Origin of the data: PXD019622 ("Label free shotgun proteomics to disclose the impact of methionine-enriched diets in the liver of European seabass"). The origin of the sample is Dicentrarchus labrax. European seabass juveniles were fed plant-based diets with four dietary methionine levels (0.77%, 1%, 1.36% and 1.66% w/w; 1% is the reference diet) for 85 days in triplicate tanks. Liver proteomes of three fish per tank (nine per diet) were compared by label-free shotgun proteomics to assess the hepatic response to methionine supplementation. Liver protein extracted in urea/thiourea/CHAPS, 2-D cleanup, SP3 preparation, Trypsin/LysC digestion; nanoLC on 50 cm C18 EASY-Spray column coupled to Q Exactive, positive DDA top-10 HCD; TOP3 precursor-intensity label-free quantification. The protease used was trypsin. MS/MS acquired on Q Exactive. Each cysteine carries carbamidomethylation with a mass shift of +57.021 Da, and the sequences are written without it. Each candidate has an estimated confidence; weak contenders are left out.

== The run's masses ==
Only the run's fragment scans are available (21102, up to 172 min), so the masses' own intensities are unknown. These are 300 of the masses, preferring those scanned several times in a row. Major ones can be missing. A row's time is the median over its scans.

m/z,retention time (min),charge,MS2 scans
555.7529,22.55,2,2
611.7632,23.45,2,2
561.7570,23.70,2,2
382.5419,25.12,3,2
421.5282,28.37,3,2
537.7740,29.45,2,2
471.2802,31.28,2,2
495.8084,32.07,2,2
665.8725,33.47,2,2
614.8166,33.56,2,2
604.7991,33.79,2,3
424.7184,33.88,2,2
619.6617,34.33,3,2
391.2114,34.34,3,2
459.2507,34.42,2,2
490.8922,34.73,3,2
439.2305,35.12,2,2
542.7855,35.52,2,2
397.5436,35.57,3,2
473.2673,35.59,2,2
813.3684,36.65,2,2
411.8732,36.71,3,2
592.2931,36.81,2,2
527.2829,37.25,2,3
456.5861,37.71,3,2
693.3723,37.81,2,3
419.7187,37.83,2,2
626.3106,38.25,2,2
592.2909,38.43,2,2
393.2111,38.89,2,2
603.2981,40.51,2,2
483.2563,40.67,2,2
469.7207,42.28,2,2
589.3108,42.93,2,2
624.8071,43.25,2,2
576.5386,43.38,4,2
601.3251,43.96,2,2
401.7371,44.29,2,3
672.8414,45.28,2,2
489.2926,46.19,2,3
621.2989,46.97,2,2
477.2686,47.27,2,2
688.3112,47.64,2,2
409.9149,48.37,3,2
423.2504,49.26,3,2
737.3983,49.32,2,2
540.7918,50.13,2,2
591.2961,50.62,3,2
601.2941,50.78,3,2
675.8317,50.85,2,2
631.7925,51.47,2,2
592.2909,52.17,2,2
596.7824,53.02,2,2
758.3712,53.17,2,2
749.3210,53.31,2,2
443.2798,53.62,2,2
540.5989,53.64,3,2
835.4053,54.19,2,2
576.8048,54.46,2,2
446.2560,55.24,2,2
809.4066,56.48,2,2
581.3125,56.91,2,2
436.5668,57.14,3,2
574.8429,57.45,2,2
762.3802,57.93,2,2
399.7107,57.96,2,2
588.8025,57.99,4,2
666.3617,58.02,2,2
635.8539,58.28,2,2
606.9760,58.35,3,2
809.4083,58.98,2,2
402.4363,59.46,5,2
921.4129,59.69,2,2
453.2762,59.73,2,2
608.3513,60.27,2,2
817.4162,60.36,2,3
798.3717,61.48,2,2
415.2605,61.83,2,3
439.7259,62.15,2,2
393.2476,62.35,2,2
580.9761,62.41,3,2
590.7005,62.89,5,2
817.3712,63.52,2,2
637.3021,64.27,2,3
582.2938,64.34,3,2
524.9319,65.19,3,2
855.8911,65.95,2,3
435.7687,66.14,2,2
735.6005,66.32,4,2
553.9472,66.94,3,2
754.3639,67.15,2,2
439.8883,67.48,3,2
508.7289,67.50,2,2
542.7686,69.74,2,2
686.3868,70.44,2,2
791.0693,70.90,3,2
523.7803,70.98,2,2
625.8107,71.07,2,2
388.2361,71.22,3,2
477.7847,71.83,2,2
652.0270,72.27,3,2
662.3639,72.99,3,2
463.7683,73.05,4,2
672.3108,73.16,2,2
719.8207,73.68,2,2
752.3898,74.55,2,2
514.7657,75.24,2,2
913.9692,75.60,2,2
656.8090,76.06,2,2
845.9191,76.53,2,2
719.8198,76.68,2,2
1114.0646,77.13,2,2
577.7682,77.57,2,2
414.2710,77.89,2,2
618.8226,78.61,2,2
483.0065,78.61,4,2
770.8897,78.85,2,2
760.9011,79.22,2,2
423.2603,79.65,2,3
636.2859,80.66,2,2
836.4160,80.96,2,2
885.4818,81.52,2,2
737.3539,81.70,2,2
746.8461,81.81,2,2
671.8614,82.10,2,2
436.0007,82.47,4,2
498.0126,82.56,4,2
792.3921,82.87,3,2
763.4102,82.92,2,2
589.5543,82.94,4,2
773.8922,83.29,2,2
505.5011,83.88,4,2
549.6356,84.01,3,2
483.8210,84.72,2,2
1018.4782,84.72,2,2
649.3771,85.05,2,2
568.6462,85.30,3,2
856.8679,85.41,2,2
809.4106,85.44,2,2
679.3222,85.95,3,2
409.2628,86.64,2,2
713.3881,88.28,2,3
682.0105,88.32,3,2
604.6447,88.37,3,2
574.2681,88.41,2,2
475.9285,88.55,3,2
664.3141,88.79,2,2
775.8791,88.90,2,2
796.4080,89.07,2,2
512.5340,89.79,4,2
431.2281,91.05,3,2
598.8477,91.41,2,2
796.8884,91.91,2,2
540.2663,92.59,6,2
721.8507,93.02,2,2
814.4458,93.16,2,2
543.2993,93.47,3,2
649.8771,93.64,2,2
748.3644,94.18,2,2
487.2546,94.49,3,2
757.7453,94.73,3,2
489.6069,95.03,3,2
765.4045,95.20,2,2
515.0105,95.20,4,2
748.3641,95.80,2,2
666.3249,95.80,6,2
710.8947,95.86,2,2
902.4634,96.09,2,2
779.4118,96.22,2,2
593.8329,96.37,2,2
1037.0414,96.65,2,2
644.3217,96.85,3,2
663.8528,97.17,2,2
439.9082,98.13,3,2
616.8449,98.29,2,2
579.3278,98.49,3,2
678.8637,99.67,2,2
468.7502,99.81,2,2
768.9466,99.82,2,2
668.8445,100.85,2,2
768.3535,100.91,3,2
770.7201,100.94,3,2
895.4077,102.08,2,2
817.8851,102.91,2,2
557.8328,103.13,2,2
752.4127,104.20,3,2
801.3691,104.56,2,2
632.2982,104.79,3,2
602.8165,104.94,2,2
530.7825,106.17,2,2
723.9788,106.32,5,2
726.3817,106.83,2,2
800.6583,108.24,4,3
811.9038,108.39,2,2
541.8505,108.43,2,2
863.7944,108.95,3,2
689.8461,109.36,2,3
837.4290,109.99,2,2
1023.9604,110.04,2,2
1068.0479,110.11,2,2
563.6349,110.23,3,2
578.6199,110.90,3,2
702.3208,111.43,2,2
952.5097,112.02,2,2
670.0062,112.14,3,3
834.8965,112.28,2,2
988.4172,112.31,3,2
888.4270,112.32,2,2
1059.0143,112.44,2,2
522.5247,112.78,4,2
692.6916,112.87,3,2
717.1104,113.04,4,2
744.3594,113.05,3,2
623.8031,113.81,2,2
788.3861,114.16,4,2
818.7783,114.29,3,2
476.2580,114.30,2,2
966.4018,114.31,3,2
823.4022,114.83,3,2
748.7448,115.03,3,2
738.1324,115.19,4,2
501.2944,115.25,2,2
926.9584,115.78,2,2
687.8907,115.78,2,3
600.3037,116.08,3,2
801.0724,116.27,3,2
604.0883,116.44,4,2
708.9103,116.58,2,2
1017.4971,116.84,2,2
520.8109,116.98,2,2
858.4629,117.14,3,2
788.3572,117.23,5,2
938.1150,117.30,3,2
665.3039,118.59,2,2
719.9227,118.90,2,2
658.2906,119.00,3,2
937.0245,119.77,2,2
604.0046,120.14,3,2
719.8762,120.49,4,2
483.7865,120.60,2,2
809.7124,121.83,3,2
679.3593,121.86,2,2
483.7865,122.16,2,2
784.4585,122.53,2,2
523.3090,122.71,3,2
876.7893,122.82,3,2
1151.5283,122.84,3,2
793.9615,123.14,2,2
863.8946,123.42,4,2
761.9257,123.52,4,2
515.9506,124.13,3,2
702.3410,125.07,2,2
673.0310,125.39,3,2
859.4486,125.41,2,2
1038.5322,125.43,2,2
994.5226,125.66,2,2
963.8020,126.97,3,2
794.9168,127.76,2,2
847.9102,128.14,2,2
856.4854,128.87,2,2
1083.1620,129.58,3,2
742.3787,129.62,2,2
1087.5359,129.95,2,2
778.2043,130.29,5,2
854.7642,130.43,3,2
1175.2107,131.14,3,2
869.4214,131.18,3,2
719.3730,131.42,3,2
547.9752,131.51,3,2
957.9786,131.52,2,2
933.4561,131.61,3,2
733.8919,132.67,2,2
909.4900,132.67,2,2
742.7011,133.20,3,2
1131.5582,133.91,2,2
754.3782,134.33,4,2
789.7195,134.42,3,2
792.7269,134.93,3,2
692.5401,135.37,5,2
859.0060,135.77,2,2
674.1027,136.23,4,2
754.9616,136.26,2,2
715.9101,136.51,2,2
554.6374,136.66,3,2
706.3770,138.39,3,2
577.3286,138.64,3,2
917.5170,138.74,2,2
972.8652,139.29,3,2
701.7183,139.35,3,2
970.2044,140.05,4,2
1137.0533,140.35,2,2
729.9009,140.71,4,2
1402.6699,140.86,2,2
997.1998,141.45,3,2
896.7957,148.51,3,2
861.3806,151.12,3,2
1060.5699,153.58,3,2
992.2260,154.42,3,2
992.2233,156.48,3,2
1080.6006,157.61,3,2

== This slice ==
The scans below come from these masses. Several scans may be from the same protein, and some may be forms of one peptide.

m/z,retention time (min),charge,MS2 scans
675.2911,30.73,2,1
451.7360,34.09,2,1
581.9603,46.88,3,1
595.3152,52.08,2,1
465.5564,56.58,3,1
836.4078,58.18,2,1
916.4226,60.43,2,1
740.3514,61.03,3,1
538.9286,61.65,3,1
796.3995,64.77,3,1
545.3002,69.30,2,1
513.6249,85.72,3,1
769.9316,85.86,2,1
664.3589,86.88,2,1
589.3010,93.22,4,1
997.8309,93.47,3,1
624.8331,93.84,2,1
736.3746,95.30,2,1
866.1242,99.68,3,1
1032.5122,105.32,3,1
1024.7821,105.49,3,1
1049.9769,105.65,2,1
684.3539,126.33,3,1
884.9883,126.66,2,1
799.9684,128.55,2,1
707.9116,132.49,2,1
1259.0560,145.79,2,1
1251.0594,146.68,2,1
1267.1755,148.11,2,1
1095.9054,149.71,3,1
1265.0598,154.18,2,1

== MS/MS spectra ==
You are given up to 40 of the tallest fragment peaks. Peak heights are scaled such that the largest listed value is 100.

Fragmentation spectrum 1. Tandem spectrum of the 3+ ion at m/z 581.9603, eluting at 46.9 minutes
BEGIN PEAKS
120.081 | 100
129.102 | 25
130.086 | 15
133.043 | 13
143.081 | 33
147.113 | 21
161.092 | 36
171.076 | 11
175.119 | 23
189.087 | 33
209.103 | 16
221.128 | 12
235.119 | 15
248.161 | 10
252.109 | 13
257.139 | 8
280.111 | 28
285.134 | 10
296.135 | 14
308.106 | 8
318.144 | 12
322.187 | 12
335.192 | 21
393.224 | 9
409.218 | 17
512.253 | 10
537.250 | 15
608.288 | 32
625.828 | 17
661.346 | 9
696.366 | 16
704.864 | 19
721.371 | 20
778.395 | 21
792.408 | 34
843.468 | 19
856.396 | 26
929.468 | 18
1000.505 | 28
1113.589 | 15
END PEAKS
Labelled peaks: y1 147.11, y2 248.16, y3 335.19, y5 537.25, y6 608.29, y7 721.37, y8 792.41, y9 929.47, y10 1000.51, y11 1113.59, y12^2 625.83, y13^2 661.35, y14^2 704.86, y15^2 778.40, b2 189.09, b10^2 512.25, y1-18 129.10, y1-17 130.09, y6-17^2 296.14, b2-18 171.08, b3-18 318.14, a2 161.09, internal AH 209.10, internal AHL 322.19, internal AHLA 393.22, internal SAHL 409.22, imm F 120.08
Potential peptides:
  STFSAHLAHALASDSTK [99%]

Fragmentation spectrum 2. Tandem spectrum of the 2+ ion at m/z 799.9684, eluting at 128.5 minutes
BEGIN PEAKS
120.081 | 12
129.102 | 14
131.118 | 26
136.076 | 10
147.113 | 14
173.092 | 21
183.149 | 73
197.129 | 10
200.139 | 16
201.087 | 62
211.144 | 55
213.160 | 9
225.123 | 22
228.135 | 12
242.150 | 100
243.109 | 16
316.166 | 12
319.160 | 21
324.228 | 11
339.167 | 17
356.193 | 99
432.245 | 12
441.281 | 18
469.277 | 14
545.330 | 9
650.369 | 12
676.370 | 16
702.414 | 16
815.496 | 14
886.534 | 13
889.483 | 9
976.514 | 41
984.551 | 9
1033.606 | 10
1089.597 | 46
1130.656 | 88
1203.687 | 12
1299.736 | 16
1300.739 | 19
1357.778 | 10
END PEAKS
Labelled peaks: y1 147.11, y6 702.41, y7 815.50, y8 886.53, y9 1033.61, y10 1130.66, y12 1357.78, b2 242.15, b3 356.19, b4 469.28, y1-18 129.10, b2-17 225.12, b3-17 339.17, a4 441.28, internal LP-28 183.15, internal NL-28 200.14, internal LP 211.14, internal NL 228.14, internal QN 243.11, internal PFA 316.17, imm F 120.08
Potential peptides:
  LQNLPFALTNLNLK [99%]

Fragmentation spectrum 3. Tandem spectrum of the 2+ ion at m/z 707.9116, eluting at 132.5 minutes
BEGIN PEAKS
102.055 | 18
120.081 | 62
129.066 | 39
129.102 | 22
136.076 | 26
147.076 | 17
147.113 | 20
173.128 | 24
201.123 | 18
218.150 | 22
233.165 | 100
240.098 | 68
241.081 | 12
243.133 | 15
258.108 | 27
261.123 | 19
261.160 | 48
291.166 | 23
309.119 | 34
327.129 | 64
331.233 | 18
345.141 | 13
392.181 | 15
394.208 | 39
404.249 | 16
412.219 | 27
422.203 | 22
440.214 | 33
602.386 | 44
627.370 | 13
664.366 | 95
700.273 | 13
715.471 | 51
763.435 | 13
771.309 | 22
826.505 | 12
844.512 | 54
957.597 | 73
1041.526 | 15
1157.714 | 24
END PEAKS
Labelled peaks: y1 147.11, y2 218.15, y3 331.23, y6 602.39, y7 715.47, y8 844.51, y9 957.60, y11 1157.71, b2 258.11, b3 345.14, y1-18 129.10, y2-17 201.12, y8-18 826.51, b2-18 240.10, b2-17 241.08, b3-18 327.13, b4-18 440.21, a1 102.06, internal LE 243.13
Potential peptides:
  EQSILELGTLLAK [99%]

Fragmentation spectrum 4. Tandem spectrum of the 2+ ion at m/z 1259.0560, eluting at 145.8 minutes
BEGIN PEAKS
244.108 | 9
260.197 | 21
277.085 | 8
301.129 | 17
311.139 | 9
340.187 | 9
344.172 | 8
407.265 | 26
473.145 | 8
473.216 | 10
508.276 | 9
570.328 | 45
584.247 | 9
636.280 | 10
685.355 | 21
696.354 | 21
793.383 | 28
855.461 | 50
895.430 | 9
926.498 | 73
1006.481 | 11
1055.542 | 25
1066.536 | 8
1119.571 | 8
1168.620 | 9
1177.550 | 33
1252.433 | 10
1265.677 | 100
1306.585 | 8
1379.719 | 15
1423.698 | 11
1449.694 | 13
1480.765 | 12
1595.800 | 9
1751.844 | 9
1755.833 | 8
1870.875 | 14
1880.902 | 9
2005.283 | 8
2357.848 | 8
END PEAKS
Labelled peaks: y2 260.20, y3 407.27, y4 570.33, y5 685.36, y7 855.46, y8 926.50, y9 1055.54, y10 1168.62, y11 1265.68, y12 1379.72, y13 1480.77, y14 1595.80, y15 1755.83, b2 244.11, b3 301.13, b11 1252.43, b6-64 584.25, internal EM[Oxidation] 277.09, internal YF 311.14, internal PLE 340.19
Potential peptides:
  GWGAEM[Oxidation]NCDTNPLEAGLDYFIK [99%]

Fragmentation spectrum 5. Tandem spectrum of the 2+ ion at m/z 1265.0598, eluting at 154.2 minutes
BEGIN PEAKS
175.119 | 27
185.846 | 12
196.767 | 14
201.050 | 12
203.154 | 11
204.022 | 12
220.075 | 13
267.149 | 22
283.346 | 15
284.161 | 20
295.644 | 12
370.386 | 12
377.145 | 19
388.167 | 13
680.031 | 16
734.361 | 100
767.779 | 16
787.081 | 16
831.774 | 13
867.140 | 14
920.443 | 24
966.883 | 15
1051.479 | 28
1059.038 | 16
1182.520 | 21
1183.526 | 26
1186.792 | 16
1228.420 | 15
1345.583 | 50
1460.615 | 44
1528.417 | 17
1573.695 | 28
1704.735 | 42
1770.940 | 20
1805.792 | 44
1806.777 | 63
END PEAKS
Labelled peaks: y1 175.12, y5 734.36, y6 920.44, y7 1051.48, y8 1182.52, y9 1345.58, y10 1460.62, y11 1573.70, y12 1704.74, y13 1805.79, a2 267.15, internal FGGD 377.15, y8 13C 1183.53
Potential peptides:
  FFGGDSITMIDYMMWPWFER [99%]

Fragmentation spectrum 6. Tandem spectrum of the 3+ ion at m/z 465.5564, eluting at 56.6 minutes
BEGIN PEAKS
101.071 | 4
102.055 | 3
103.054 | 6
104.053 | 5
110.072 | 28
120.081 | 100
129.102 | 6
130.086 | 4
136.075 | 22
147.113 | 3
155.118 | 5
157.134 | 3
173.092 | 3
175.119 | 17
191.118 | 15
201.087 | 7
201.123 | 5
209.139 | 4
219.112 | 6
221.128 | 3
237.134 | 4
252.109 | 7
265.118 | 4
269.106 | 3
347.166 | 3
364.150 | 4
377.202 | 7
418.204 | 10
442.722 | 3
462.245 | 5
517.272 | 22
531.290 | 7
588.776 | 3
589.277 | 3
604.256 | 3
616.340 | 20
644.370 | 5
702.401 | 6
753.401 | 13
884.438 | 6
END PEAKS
Labelled peaks: y1 175.12, y3 347.17, y4 418.20, y5 517.27, y6 616.34, y7 753.40, y7^2 377.20, y8 884.44, y8^2 442.72, y10^2 588.78, b2 219.11, a2 191.12, internal AE-28 173.09, internal AE 201.09, internal HV-28 209.14, internal HV 237.13, internal MH 269.11, internal AEY 364.15, imm E 102.06, imm M 104.05, imm H 110.07, imm F 120.08, imm Y 136.08, y10^2 13C 589.28
Potential peptides:
  FAEYMHVVAGDR [99%]

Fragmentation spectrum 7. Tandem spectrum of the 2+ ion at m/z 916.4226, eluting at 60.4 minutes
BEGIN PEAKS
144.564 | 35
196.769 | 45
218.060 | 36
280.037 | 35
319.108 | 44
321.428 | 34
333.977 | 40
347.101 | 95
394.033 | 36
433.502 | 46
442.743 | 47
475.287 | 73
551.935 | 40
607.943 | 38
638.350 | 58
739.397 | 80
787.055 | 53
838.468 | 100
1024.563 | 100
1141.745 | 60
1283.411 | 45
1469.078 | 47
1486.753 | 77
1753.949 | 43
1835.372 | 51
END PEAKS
Labelled peaks: y4 475.29, y5 638.35, y6 739.40, y7 838.47, y9 1024.56, b2 218.06, b3 347.10, a3 319.11
Potential peptides:
  CGETSDSASVVTYSQLK [90%]

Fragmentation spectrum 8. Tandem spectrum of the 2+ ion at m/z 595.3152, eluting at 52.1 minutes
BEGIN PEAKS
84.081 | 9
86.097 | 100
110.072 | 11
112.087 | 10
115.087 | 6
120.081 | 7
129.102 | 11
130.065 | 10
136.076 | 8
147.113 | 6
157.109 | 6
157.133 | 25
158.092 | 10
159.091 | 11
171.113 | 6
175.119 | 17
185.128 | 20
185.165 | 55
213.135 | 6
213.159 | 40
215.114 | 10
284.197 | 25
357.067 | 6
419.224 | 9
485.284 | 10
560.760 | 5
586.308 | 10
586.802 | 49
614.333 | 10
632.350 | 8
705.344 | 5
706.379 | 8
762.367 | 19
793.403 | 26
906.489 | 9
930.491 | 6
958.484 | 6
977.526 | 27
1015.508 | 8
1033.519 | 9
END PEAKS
Labelled peaks: y1 175.12, y5 485.28, y6 632.35, y9 1033.52, b5 705.34, b6 762.37, b8 958.48, b9 1015.51, y1-18 157.11, y1-17 158.09, y2-17 215.11, a8 930.49, p-18^2 586.31, p-17^2 586.80, imm R-17 112.09, imm F 120.08, imm W 159.09
Potential peptides:
  RTNWFGPVGR [99%]

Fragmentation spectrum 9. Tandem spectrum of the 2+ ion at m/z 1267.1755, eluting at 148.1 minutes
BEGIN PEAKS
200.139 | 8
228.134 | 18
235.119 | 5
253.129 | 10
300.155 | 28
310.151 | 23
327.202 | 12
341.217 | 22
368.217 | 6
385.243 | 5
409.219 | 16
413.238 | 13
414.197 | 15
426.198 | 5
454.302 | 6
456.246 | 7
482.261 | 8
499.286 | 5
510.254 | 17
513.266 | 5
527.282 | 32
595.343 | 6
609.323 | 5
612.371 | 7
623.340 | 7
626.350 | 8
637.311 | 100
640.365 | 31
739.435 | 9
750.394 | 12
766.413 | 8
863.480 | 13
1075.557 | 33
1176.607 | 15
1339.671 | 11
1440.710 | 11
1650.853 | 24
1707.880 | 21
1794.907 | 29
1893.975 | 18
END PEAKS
Labelled peaks: y2 253.13, y3 310.15, y4 409.22, y6 637.31, y7 750.39, y8 863.48, y10 1075.56, y11 1176.61, y12 1339.67, y13 1440.71, y15 1650.85, y16 1707.88, y17 1794.91, y18 1893.98, b3 300.16, b4 413.24, b5 527.28, b6 640.37, b7 739.44, y2-18 235.12, b5-17 510.25, b6-17 623.34, a4 385.24, a5 499.29, a6 612.37, internal IN-28 200.14, internal IN 228.13, internal NIV 327.20, internal IIN 341.22, internal IINI 454.30, internal DIIN 456.25
Potential peptides:
  ADIINIVSGPITYTPDLLPMVGPH [99%]

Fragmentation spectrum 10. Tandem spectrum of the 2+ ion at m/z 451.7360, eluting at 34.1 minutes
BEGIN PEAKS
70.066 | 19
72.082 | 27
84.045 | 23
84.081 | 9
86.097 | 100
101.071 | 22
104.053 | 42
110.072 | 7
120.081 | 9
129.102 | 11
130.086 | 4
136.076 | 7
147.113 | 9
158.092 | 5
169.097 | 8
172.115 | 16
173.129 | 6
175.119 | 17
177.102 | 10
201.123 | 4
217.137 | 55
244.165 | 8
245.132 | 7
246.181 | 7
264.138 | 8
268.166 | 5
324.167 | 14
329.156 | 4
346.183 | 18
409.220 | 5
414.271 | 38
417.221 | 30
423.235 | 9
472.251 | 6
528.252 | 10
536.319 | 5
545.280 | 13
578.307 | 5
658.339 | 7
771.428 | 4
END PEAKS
Labelled peaks: y1 147.11, y2 246.18, y4 414.27, y6 658.34, y7 771.43, b2 245.13, y1-18 129.10, y1-17 130.09, a2 217.14, a3 346.18, internal PA 169.10, internal PAV 268.17, imm P 70.07, imm V 72.08, imm E-18 84.05, imm K-17 84.08, imm L/I 86.10, imm M 104.05
Potential peptides:
  MLEDPAVK [99%]

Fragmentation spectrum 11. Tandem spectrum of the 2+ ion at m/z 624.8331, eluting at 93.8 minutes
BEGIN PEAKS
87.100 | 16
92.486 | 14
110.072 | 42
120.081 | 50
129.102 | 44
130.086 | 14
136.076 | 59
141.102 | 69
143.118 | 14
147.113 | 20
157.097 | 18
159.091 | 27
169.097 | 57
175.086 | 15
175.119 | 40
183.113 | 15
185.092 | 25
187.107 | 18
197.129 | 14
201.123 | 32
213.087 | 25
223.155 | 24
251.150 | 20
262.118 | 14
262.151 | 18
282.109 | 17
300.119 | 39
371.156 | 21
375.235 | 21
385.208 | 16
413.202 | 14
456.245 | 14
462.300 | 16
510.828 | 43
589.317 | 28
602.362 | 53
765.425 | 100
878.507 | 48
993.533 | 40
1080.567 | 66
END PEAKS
Labelled peaks: y1 175.12, y2 262.15, y3 375.24, y5 602.36, y6 765.43, y7 878.51, y8 993.53, y9 1080.57, y10^2 589.32, b2 169.10, b4 371.16, a2 141.10, internal PS-28 157.10, internal IS-18 183.11, internal PS 185.09, internal IS 201.12, internal PSD-18 282.11, internal PSD 300.12, internal PSDL 413.20, imm Y 136.08
Potential peptides:
  APSDLYNIISR [99%]

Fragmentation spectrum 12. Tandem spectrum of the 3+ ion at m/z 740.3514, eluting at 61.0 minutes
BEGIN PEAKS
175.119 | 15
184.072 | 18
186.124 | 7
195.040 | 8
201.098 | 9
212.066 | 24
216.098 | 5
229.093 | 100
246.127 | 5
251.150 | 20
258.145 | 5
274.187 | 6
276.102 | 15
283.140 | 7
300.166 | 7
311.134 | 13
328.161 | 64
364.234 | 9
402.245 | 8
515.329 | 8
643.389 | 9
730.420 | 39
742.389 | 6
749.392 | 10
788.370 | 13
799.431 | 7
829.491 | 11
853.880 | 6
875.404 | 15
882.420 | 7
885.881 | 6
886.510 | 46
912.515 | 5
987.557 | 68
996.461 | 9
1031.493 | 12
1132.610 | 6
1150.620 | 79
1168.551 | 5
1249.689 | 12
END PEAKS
Labelled peaks: y7 882.42, y8 996.46, b2 251.15, b3 364.23, b7 749.39, y2-18 258.15
Potential peptides:
  LHISPSNMTNQNTNDYLEK [90%]
Likely interfering peptide: TSGKPVAASLCIGPEGDM[Oxidation]HGVSPGECAVR [z=4] - y1 175.12, y2 274.19, y7 788.37, b9 799.43, y8 875.40, b10 912.52, y10 1031.49, y11 1168.55

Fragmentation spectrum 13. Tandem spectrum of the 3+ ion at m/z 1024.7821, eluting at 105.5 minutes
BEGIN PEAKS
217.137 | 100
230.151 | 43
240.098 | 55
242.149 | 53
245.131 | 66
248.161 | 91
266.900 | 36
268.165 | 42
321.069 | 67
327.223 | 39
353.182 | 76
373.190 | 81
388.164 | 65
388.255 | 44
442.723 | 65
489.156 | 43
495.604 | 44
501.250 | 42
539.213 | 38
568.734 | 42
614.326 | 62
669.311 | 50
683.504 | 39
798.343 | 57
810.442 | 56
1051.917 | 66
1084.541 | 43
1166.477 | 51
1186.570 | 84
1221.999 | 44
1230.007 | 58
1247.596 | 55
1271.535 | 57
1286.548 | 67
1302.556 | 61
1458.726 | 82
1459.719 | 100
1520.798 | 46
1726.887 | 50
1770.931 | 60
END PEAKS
Labelled peaks: y2 248.16, y5 669.31, y6 798.34, y16^2 1051.92, y19^2 1230.01, y20^2 1286.55, b2 245.13, b3 373.19, b4 501.25, b5 614.33, y2-18 230.15, a2 217.14, internal MQQ 388.16
Potential peptides:
  LMQQLQDLEECREELDEDEYEETK [90%]

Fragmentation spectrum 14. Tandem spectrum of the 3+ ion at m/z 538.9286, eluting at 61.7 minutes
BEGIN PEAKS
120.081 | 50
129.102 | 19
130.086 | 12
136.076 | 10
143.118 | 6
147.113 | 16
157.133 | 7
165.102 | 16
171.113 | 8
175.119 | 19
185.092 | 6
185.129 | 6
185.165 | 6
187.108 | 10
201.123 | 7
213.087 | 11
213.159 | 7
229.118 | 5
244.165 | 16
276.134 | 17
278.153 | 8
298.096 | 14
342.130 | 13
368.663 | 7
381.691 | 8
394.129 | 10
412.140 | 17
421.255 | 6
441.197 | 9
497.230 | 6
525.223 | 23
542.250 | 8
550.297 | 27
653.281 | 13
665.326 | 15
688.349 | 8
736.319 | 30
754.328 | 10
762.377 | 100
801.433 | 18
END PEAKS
Labelled peaks: y1 175.12, y3 421.26, y4 550.30, y5 665.33, y6 762.38, y6^2 381.69, b2 298.10, b3 412.14, b4 525.22, b5 653.28, b6 754.33, b3-18 394.13, b6-18 736.32, b6-18^2 368.66, a4 497.23, internal PD-28 185.09, internal TV 201.12, internal PD 213.09, internal EV 229.12, internal PDE 342.13, internal VPDE 441.20, imm F 120.08
Potential peptides:
  HCNLQTVPDEVFR [99%]

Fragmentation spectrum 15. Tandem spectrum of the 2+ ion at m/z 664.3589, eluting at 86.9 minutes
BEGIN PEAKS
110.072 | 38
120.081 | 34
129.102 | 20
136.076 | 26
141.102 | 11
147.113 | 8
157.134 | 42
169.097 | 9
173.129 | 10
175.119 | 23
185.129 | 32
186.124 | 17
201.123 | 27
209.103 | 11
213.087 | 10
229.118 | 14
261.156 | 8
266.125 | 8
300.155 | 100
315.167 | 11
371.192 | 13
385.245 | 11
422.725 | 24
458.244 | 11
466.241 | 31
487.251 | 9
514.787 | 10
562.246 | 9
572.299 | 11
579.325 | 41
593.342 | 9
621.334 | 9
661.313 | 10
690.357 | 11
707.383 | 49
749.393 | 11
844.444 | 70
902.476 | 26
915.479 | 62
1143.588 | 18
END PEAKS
Labelled peaks: y1 175.12, y4 466.24, y5 579.33, y6 707.38, y7 844.44, y7^2 422.73, y8 915.48, y8^2 458.24, y9^2 514.79, y10 1143.59, y10^2 572.30, b2 185.13, b3 300.16, b6 621.33, b7 749.39, y6-17 690.36, b9-17 902.48, a2 157.13, a6 593.34, internal LD-28 201.12, internal AH 209.10, internal LD 229.12, internal HQ 266.13, imm H 110.07, imm F 120.08
Potential peptides:
  ALDIAHQLGFSR [99%]

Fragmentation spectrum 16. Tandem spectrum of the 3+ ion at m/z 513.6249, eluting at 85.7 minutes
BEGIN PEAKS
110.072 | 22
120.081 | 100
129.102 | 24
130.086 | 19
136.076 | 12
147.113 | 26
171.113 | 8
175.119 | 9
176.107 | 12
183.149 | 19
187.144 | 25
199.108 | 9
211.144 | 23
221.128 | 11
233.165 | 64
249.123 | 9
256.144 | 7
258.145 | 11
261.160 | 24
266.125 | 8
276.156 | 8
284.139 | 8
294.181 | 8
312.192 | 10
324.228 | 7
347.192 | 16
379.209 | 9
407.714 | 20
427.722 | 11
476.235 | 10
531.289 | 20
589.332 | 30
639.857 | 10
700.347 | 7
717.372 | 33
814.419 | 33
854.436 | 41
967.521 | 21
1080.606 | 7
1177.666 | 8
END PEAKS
Labelled peaks: y1 147.11, y2 276.16, y3 347.19, y4 476.24, y6 717.37, y7 854.44, y7^2 427.72, y8 967.52, y9 1080.61, y10 1177.67, y10^2 589.33, y11^2 639.86, b2 261.16, y1-18 129.10, y1-17 130.09, y2-18 258.15, y6-17 700.35, a2 233.17, internal TP-28 171.11, internal PL-28 183.15, internal TP 199.11, internal PL 211.14, internal FT-28 221.13, internal FT 249.12, internal HQ 266.13, internal TPL-18 294.18, internal TPL 312.19, internal PLL 324.23, internal LHQ 379.21, imm H 110.07, imm F 120.08
Potential peptides:
  IFTPLLHQIEAEK [99%]

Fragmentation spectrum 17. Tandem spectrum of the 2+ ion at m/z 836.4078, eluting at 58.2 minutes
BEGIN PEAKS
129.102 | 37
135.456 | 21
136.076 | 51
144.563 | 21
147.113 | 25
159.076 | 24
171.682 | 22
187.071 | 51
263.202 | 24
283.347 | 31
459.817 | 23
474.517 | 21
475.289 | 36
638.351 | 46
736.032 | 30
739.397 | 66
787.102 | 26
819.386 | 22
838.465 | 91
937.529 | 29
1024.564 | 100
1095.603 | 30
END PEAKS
Against scan 7, the neutral mass is about 160.03 Da lighter. Shared peaks include that scan's y4, y5, y6, y7 and y9. Moved by the same mass: that scan's b3 to 187.07 (b2 here).
Labelled peaks: y1 147.11, y4 475.29, y5 638.35, y6 739.40, y7 838.47, y8 937.53, y9 1024.56, y10 1095.60, b2 187.07, y1-18 129.10, a2 159.08, imm Y 136.08
Potential peptides:
  GETSDSASVVTYSQLK [99%]

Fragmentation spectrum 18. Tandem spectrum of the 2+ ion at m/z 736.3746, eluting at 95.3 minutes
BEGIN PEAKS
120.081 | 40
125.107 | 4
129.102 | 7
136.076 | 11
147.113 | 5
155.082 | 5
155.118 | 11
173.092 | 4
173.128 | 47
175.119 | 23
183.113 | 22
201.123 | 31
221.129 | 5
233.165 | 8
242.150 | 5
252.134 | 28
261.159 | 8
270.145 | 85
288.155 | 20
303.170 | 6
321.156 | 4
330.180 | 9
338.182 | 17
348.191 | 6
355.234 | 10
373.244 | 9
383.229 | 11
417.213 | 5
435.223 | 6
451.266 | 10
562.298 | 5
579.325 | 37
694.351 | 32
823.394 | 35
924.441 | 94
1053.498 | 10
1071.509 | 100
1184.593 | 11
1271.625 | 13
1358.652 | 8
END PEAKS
Labelled peaks: y1 175.12, y2 338.18, y3 451.27, y4 579.33, y5 694.35, y6 823.39, y7 924.44, y8 1071.51, y9 1184.59, y10 1271.63, y11 1358.65, b2 201.12, b3 288.16, y2-17 321.16, y4-17 562.30, y8-18 1053.50, b2-18 183.11, b3-18 270.15, b4-18 383.23, a2 173.13, internal LF-28 233.17, internal QI 242.15, internal LF 261.16, internal SLF-18 330.18, internal SLF 348.19, internal SSLF 435.22, imm F 120.08, imm Y 136.08
Potential peptides:
  LSSLFTEDQIYR [99%]

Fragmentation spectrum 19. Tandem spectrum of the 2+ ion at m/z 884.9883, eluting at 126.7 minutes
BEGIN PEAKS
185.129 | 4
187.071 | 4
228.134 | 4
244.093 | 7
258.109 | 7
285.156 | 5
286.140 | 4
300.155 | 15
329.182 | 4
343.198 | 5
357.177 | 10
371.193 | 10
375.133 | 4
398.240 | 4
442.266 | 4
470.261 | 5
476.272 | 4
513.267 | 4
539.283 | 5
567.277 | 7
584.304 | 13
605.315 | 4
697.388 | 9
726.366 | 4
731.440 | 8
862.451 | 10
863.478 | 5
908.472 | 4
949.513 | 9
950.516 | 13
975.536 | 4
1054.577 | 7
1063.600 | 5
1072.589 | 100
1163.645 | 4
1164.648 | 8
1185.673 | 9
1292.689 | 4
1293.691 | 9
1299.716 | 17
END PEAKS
Labelled peaks: y4 476.27, y5 605.32, y8 862.45, y9 975.54, y10 1072.59, y11 1185.67, y12 1299.72, b2 185.13, b3 300.16, b4 371.19, b5 470.26, b6 584.30, b7 697.39, y10-18 1054.58, b6-17 567.28, a4 343.20, a5 442.27, internal AD 187.07, internal NI 228.13, internal ADA 258.11, internal AVN 285.16, internal DAV 286.14, internal ADAV 357.18, internal AVNI 398.24
Potential peptides:
  IADAVNIPLGSLEESLK [99%]

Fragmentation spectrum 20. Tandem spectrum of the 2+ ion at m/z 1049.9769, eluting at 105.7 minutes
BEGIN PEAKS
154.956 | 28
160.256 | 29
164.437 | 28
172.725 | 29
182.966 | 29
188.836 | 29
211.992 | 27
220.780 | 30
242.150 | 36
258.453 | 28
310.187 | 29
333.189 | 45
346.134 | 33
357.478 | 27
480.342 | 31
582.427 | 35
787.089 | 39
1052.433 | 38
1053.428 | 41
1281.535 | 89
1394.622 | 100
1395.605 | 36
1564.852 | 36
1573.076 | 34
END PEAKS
Labelled peaks: y11 1395.61, b2 242.15
Potential peptides:
  LQFTDVPGDIFNECCQR [45%]
  something else [55%]

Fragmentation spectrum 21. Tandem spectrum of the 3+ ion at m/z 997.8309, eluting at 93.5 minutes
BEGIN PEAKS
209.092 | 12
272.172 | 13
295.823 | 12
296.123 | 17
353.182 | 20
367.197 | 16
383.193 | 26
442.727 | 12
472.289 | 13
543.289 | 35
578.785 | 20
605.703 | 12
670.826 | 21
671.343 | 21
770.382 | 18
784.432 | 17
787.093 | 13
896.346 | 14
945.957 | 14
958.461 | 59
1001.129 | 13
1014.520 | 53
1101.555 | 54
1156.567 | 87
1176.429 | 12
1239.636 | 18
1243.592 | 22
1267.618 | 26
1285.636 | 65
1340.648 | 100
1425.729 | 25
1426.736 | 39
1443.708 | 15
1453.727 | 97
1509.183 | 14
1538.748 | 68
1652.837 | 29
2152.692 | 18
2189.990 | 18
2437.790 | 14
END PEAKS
Labelled peaks: y2 272.17, y4 472.29, y8 958.46, y10 1156.57, y10^2 578.79, y11 1243.59, y12 1340.65, y12^2 670.83, y14 1538.75, y18^2 945.96, b5 543.29, b6 671.34, b7 784.43, b9 1014.52, b10 1101.56, b12 1285.64, b14 1453.73, b12-18 1267.62, a14 1425.73, internal PSPA 353.18, internal PAPT 367.20, internal PTPS 383.19, a14 13C 1426.74
Potential peptides:
  RGTLDQLTESPSPAPTPSPTPMEELSPR [90%]

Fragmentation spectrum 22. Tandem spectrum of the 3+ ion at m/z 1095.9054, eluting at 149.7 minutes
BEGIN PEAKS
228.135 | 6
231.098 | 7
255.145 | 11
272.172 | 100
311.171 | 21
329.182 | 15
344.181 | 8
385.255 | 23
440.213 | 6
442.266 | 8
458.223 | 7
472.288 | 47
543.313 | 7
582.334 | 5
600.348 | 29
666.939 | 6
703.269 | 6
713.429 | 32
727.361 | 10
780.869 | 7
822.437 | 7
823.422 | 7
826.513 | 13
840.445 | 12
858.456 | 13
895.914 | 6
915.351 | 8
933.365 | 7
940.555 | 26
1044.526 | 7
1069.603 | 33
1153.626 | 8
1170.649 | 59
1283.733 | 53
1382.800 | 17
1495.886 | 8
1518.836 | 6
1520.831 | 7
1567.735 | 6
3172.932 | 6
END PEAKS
Labelled peaks: y2 272.17, y3 385.26, y4 472.29, y5 600.35, y6 713.43, y7 826.51, y8 940.56, y9 1069.60, y10 1170.65, y11 1283.73, y12 1382.80, y13 1495.89, b3 329.18, b4 442.27, b5 543.31, b8 858.46, b10 1044.53, y2-17 255.15, y4-17^2 228.14, y5-18 582.33, y10-17 1153.63, b3-18 311.17, b7-18 727.36, b8-18 840.45, internal TE 231.10, internal LTE 344.18, internal ENLT 458.22
Potential peptides:
  LTNLTDSIGECENLTELVLTENLLQSLPR [99%]

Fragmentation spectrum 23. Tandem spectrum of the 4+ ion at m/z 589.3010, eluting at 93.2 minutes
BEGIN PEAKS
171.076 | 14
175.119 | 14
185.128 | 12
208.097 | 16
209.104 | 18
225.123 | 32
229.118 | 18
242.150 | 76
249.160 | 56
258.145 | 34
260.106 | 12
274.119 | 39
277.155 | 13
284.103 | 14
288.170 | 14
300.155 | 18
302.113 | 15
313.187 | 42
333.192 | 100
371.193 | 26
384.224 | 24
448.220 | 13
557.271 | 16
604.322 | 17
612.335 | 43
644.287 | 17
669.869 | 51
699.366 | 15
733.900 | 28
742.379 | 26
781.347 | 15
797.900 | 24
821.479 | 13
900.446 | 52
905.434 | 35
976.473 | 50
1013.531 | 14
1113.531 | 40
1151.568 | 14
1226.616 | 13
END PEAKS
Labelled peaks: y2 333.19, y3 448.22, y7 905.43, y8 976.47, y9 1113.53, y9^2 557.27, y10 1226.62, y13^2 742.38, b2 242.15, b3 313.19, b4 384.22, b6 612.34, y14-17^2 797.90, b2-17 225.12, internal AL 185.13, internal HA 209.10, internal LD 229.12, internal EK 258.15, internal MQ 260.11, internal DW-28 274.12, internal ALD 300.16, internal DW 302.11, internal AALD 371.19
Potential peptides:
  LQAALDMQSGIIHAAEEKDWK [99%]

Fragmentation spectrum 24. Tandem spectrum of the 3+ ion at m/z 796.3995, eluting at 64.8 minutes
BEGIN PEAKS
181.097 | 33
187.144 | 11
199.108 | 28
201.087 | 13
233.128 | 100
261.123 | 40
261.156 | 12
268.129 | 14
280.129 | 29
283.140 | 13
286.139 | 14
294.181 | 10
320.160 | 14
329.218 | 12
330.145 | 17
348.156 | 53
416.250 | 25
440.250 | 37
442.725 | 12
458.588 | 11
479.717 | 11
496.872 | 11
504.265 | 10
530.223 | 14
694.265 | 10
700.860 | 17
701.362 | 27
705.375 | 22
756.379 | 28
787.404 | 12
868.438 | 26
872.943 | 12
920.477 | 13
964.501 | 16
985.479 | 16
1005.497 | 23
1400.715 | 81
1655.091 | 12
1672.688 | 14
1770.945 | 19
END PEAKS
Labelled peaks: y4 416.25, y7 705.38, y8 868.44, y9 1005.50, y13 1400.72, y13^2 700.86, y17^2 920.48, b2 201.09, y14-17^2 756.38, b3-18 280.13, b5-18 530.22, internal SPT-18 268.13, internal PAN 283.14, internal SPT 286.14, internal PYS-18 330.15, internal PYS 348.16, internal PTIQ 440.25, y13^2 13C 701.36
Potential peptides:
  EAPYSPTIQPANIHYTSTPTAK [90%]

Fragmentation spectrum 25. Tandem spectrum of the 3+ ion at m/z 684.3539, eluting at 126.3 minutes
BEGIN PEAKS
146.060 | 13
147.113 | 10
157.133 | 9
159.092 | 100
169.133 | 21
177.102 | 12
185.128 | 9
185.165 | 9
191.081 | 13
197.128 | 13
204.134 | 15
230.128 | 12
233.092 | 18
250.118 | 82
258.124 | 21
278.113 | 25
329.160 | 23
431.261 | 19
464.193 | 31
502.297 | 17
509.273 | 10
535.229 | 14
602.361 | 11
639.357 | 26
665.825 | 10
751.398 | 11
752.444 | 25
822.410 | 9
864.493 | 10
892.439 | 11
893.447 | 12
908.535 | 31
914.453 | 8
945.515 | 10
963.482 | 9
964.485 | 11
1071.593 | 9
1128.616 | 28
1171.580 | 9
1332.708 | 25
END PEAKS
Labelled peaks: y1 147.11, y2 204.13, y5 431.26, y6 502.30, y7 639.36, y8 752.44, y10 908.54, y11 1071.59, y12 1128.62, y14 1332.71, b2 278.11, b3 464.19, b4 535.23, a2 250.12, internal AI-28 157.13, internal AI 185.13, internal WA-28 230.13, internal WA 258.12, internal WAA 329.16, imm W 159.09
Potential peptides:
  NYWAAIGFGYGVIHAGGIGK [99%]

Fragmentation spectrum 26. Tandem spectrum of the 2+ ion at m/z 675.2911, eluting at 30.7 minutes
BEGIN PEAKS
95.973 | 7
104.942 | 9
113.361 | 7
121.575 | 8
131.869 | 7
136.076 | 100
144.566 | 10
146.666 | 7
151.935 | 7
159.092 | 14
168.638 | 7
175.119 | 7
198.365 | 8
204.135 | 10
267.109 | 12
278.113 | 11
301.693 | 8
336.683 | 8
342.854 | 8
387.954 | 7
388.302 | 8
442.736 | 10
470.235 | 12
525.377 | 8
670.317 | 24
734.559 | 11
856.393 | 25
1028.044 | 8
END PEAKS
Labelled peaks: y2 204.14, y4 470.24, y6 670.32, y7 856.39, b3 278.11, internal EH 267.11, imm Y 136.08, imm W 159.09
Potential peptides:
  GGYSEWAEHEGK [90%]

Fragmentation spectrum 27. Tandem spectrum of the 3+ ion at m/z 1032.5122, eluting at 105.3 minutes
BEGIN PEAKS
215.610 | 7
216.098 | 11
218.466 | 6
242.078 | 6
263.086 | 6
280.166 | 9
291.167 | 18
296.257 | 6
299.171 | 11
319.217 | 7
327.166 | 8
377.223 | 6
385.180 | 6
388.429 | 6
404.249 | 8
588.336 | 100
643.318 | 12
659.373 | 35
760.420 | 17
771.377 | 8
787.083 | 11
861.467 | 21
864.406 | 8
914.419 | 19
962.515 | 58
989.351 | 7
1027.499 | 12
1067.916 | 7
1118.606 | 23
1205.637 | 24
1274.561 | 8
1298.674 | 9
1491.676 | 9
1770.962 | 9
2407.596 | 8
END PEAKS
Labelled peaks: y3 291.17, y4 404.25, y6 588.34, y7 659.37, y8 760.42, y9 861.47, y10 962.52, y12 1118.61, y13 1205.64, b6 643.32, b7 771.38, b9 1027.50, internal SQ 216.10, internal GIQ 299.17, internal QQQ 385.18
Potential peptides:
  AAVSQWQQQSYLDSGIQSGVTTTAPSLSGK [90%]

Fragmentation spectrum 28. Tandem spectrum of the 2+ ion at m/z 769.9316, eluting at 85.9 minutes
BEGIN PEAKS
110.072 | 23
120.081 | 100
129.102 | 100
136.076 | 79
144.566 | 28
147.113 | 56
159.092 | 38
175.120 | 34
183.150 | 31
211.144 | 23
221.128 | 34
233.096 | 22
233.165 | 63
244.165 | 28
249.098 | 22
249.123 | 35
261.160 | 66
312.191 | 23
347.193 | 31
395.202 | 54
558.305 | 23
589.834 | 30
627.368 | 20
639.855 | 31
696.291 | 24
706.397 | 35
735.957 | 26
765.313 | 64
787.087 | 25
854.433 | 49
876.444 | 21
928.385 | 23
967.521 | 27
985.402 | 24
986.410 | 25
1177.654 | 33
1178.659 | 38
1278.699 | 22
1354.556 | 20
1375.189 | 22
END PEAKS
Same neutral mass as scan 16, at another charge and at about the same time. Shared peaks include scan 16's b2, y1, y3, y7, y8, y10 and y11^2.
Labelled peaks: y1 147.11, y3 347.19, y7 854.43, y8 967.52, y10 1177.65, y11 1278.70, y11^2 639.86, b2 261.16, y1-18 129.10, a2 233.17, internal TPL 312.19, imm H 110.07, imm F 120.08, y10 13C 1178.66
Potential peptides:
  IFTPLLHQIEAEK [99%]

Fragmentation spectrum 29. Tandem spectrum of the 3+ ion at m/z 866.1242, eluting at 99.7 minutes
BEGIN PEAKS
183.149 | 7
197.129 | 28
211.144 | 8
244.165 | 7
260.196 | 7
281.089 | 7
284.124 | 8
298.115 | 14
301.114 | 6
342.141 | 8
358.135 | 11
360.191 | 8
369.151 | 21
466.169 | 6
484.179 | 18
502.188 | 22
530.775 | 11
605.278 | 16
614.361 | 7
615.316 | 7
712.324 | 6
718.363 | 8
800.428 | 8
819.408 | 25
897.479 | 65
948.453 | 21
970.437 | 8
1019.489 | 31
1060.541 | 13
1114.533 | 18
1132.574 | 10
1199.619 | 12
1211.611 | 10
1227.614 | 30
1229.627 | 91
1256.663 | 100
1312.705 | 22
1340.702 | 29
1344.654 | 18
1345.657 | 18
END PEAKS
Labelled peaks: y6 614.36, y8 800.43, y9 897.48, y10 1060.54, y10^2 530.78, y12 1256.66, b10 1114.53, b11 1227.61, b12 1340.70, a11 1199.62, a12 1312.71, internal PGE 284.12, internal PVY 360.19
Potential peptides:
  LEQRPNSMTGLIPVYPGESAAPIR [90%]

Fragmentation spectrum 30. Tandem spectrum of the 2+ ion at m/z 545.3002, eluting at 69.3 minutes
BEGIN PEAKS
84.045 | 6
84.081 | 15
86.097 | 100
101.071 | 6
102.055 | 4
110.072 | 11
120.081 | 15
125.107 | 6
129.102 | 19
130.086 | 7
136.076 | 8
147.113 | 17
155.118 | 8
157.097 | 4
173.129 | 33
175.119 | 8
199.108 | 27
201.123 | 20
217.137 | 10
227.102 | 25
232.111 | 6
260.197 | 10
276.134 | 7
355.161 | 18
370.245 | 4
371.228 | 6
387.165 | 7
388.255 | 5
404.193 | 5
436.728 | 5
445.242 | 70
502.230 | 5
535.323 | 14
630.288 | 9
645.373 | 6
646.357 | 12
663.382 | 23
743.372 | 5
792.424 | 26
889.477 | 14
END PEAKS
Labelled peaks: y1 147.11, y2 260.20, y3 388.26, y4 535.32, y5 663.38, y6 792.42, y7 889.48, y7^2 445.24, b2 201.12, y1-18 129.10, y1-17 130.09, y3-18 370.25, y3-17 371.23, y5-17 646.36, y7-17^2 436.73, a2 173.13, internal PE-28 199.11, internal PE 227.10, internal QF 276.13, internal PEQ 355.16, internal QFQ 404.19, internal PEQF 502.23, internal PEQFQ 630.29, internal PEQFQL 743.37, imm E-18 84.05, imm K-17 84.08, imm L/I 86.10, imm Q 101.07, imm E 102.06, imm F 120.08
Potential peptides:
  LSPEQFQLK [99%]

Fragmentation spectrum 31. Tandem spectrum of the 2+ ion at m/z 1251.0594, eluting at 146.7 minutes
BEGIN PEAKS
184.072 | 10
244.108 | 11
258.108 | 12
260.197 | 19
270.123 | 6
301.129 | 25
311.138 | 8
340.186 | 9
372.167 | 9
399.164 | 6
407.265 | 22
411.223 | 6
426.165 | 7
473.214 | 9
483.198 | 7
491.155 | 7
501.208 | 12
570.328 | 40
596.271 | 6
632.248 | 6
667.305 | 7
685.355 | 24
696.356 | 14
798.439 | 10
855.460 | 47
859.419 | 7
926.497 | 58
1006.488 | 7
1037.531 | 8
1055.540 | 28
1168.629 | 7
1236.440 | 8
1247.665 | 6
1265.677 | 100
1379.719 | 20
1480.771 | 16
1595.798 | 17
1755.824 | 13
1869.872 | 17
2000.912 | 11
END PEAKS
Relative to scan 4, this peptide measures about 15.99 Da lighter. Shared peaks include that scan's y8, y9, y10, y11, y12, y13, y14 and y15. Moved by the same mass: scan 4's b11 to 1236.44.
Labelled peaks: y2 260.20, y3 407.27, y4 570.33, y5 685.36, y6 798.44, y7 855.46, y8 926.50, y9 1055.54, y10 1168.63, y11 1265.68, y12 1379.72, y13 1480.77, y14 1595.80, y15 1755.82, y16 1869.87, y17 2000.91, b2 244.11, b3 301.13, b4 372.17, b5 501.21, b6 632.25, b11 1236.44, y9-18 1037.53, y11-18 1247.67, b5-18 483.20, a5 473.21, internal GAE 258.11, internal YF 311.14, internal PLE 340.19, internal PLEA 411.22, internal DYF 426.17, internal NCDT 491.16
Potential peptides:
  GWGAEMNCDTNPLEAGLDYFIK [99%]

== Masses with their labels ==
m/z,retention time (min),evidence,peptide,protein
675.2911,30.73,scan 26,GGYSEWAEHEGK,KAT
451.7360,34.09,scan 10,MLEDPAVK,Glutathione S-transferase omega (A0A8C4HHN9)
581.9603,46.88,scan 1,STFSAHLAHALASDSTK,NUBP1
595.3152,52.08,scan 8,RTNWFGPVGR,dmgdh
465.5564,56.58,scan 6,FAEYMHVVAGDR,ada
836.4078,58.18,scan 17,GETSDSASVVTYSQLK,KAT
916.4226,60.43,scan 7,CGETSDSASVVTYSQLK,KAT
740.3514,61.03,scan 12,LHISPSNMTNQNTNDYLEK,Histone deacetylase 1 (A0A8C4DCU1)
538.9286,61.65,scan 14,HCNLQTVPDEVFR,Protein scribble homolog (A0A8C4F9Y3)
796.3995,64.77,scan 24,EAPYSPTIQPANIHYTSTPTAK,Protein scribble homolog (A0A8C4F9Y3)
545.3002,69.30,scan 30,LSPEQFQLK,KAT
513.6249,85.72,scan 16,IFTPLLHQIEAEK,Glucose-6-phosphate 1-dehydrogenase (A0A8C4I9B1)
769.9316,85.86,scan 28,IFTPLLHQIEAEK,Glucose-6-phosphate 1-dehydrogenase (A0A8C4I9B1)
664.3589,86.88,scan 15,ALDIAHQLGFSR,KAT
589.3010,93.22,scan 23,LQAALDMQSGIIHAAEEKDWK,PSMD11
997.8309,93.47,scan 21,RGTLDQLTESPSPAPTPSPTPMEELSPR,Protein scribble homolog (A0A8C4F9Y3)
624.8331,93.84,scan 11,APSDLYNIISR,capn1
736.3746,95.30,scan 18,LSSLFTEDQIYR,Glucose-6-phosphate 1-dehydrogenase (A0A8C4I9B1)
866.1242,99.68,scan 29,LEQRPNSMTGLIPVYPGESAAPIR,Protein scribble homolog (A0A8C4F9Y3)
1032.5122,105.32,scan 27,AAVSQWQQQSYLDSGIQSGVTTTAPSLSGK,Catenin beta-1 (A0A8C4HXS3)
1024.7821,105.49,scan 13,LMQQLQDLEECREELDEDEYEETK,lzic
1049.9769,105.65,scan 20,LQFTDVPGDIFNECCQR (only a guess),"Glucose-6-phosphate 1-dehydrogenase (A0A8C4I9B1), if the peptide is right"
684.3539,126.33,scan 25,NYWAAIGFGYGVIHAGGIGK,dmgdh
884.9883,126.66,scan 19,IADAVNIPLGSLEESLK,KAT
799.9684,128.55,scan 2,LQNLPFALTNLNLK,Protein scribble homolog (A0A8C4F9Y3)
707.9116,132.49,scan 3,EQSILELGTLLAK,PSMD11
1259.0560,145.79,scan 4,GWGAEM[Oxidation]NCDTNPLEAGLDYFIK,dmgdh
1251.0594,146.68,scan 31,GWGAEMNCDTNPLEAGLDYFIK,dmgdh
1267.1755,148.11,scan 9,ADIINIVSGPITYTPDLLPMVGPH,dmgdh
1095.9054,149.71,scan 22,LTNLTDSIGECENLTELVLTENLLQSLPR,Protein scribble homolog (A0A8C4F9Y3)
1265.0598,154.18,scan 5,FFGGDSITMIDYMMWPWFER,Glutathione S-transferase omega (A0A8C4HHN9)

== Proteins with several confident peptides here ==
- Scans 2, 14, 21, 22, 24 and 29: 6 peptides of Protein scribble homolog (A0A8C4F9Y3). These scans cover residues 21-33, 278-306, 370-383, 1305-1326, 1538-1561 and 1682-1709 of its 1765 residues.
- Scans 3 and 23: 2 peptides of 26S proteasome non-ATPase regulatory subunit 11 (PSMD11, E6ZI09). These scans cover residues 47-59 and 206-226 of its 422 residues.
- Scans 4, 8, 9, 25 and 31: 4 peptides of Dimethylglycine dehydrogenase, mitochondrial (dmgdh, A0A8C4DC00). These scans cover residues 367-390, 395-414, 516-525 and 731-752 of its 870 residues.
- Scans 5 and 10: 2 peptides of Glutathione S-transferase omega (LOC127349731, A0A8C4HHN9). These scans cover residues 163-182 and 205-212 of its 239 residues.
- Scans 7, 15, 17, 19, 26 and 30: 6 peptides of Thiosulfate sulfurtransferase KAT (KAT, E6ZIT9). These scans cover residues 39-55, 79-104, 130-141 and 147-158 of its 158 residues.
- Scans 16, 18 and 28: 2 peptides of Glucose-6-phosphate 1-dehydrogenase (A0A8C4I9B1). These scans cover residues 191-202 and 468-480 of its 519 residues. Scan 20 may belong here too.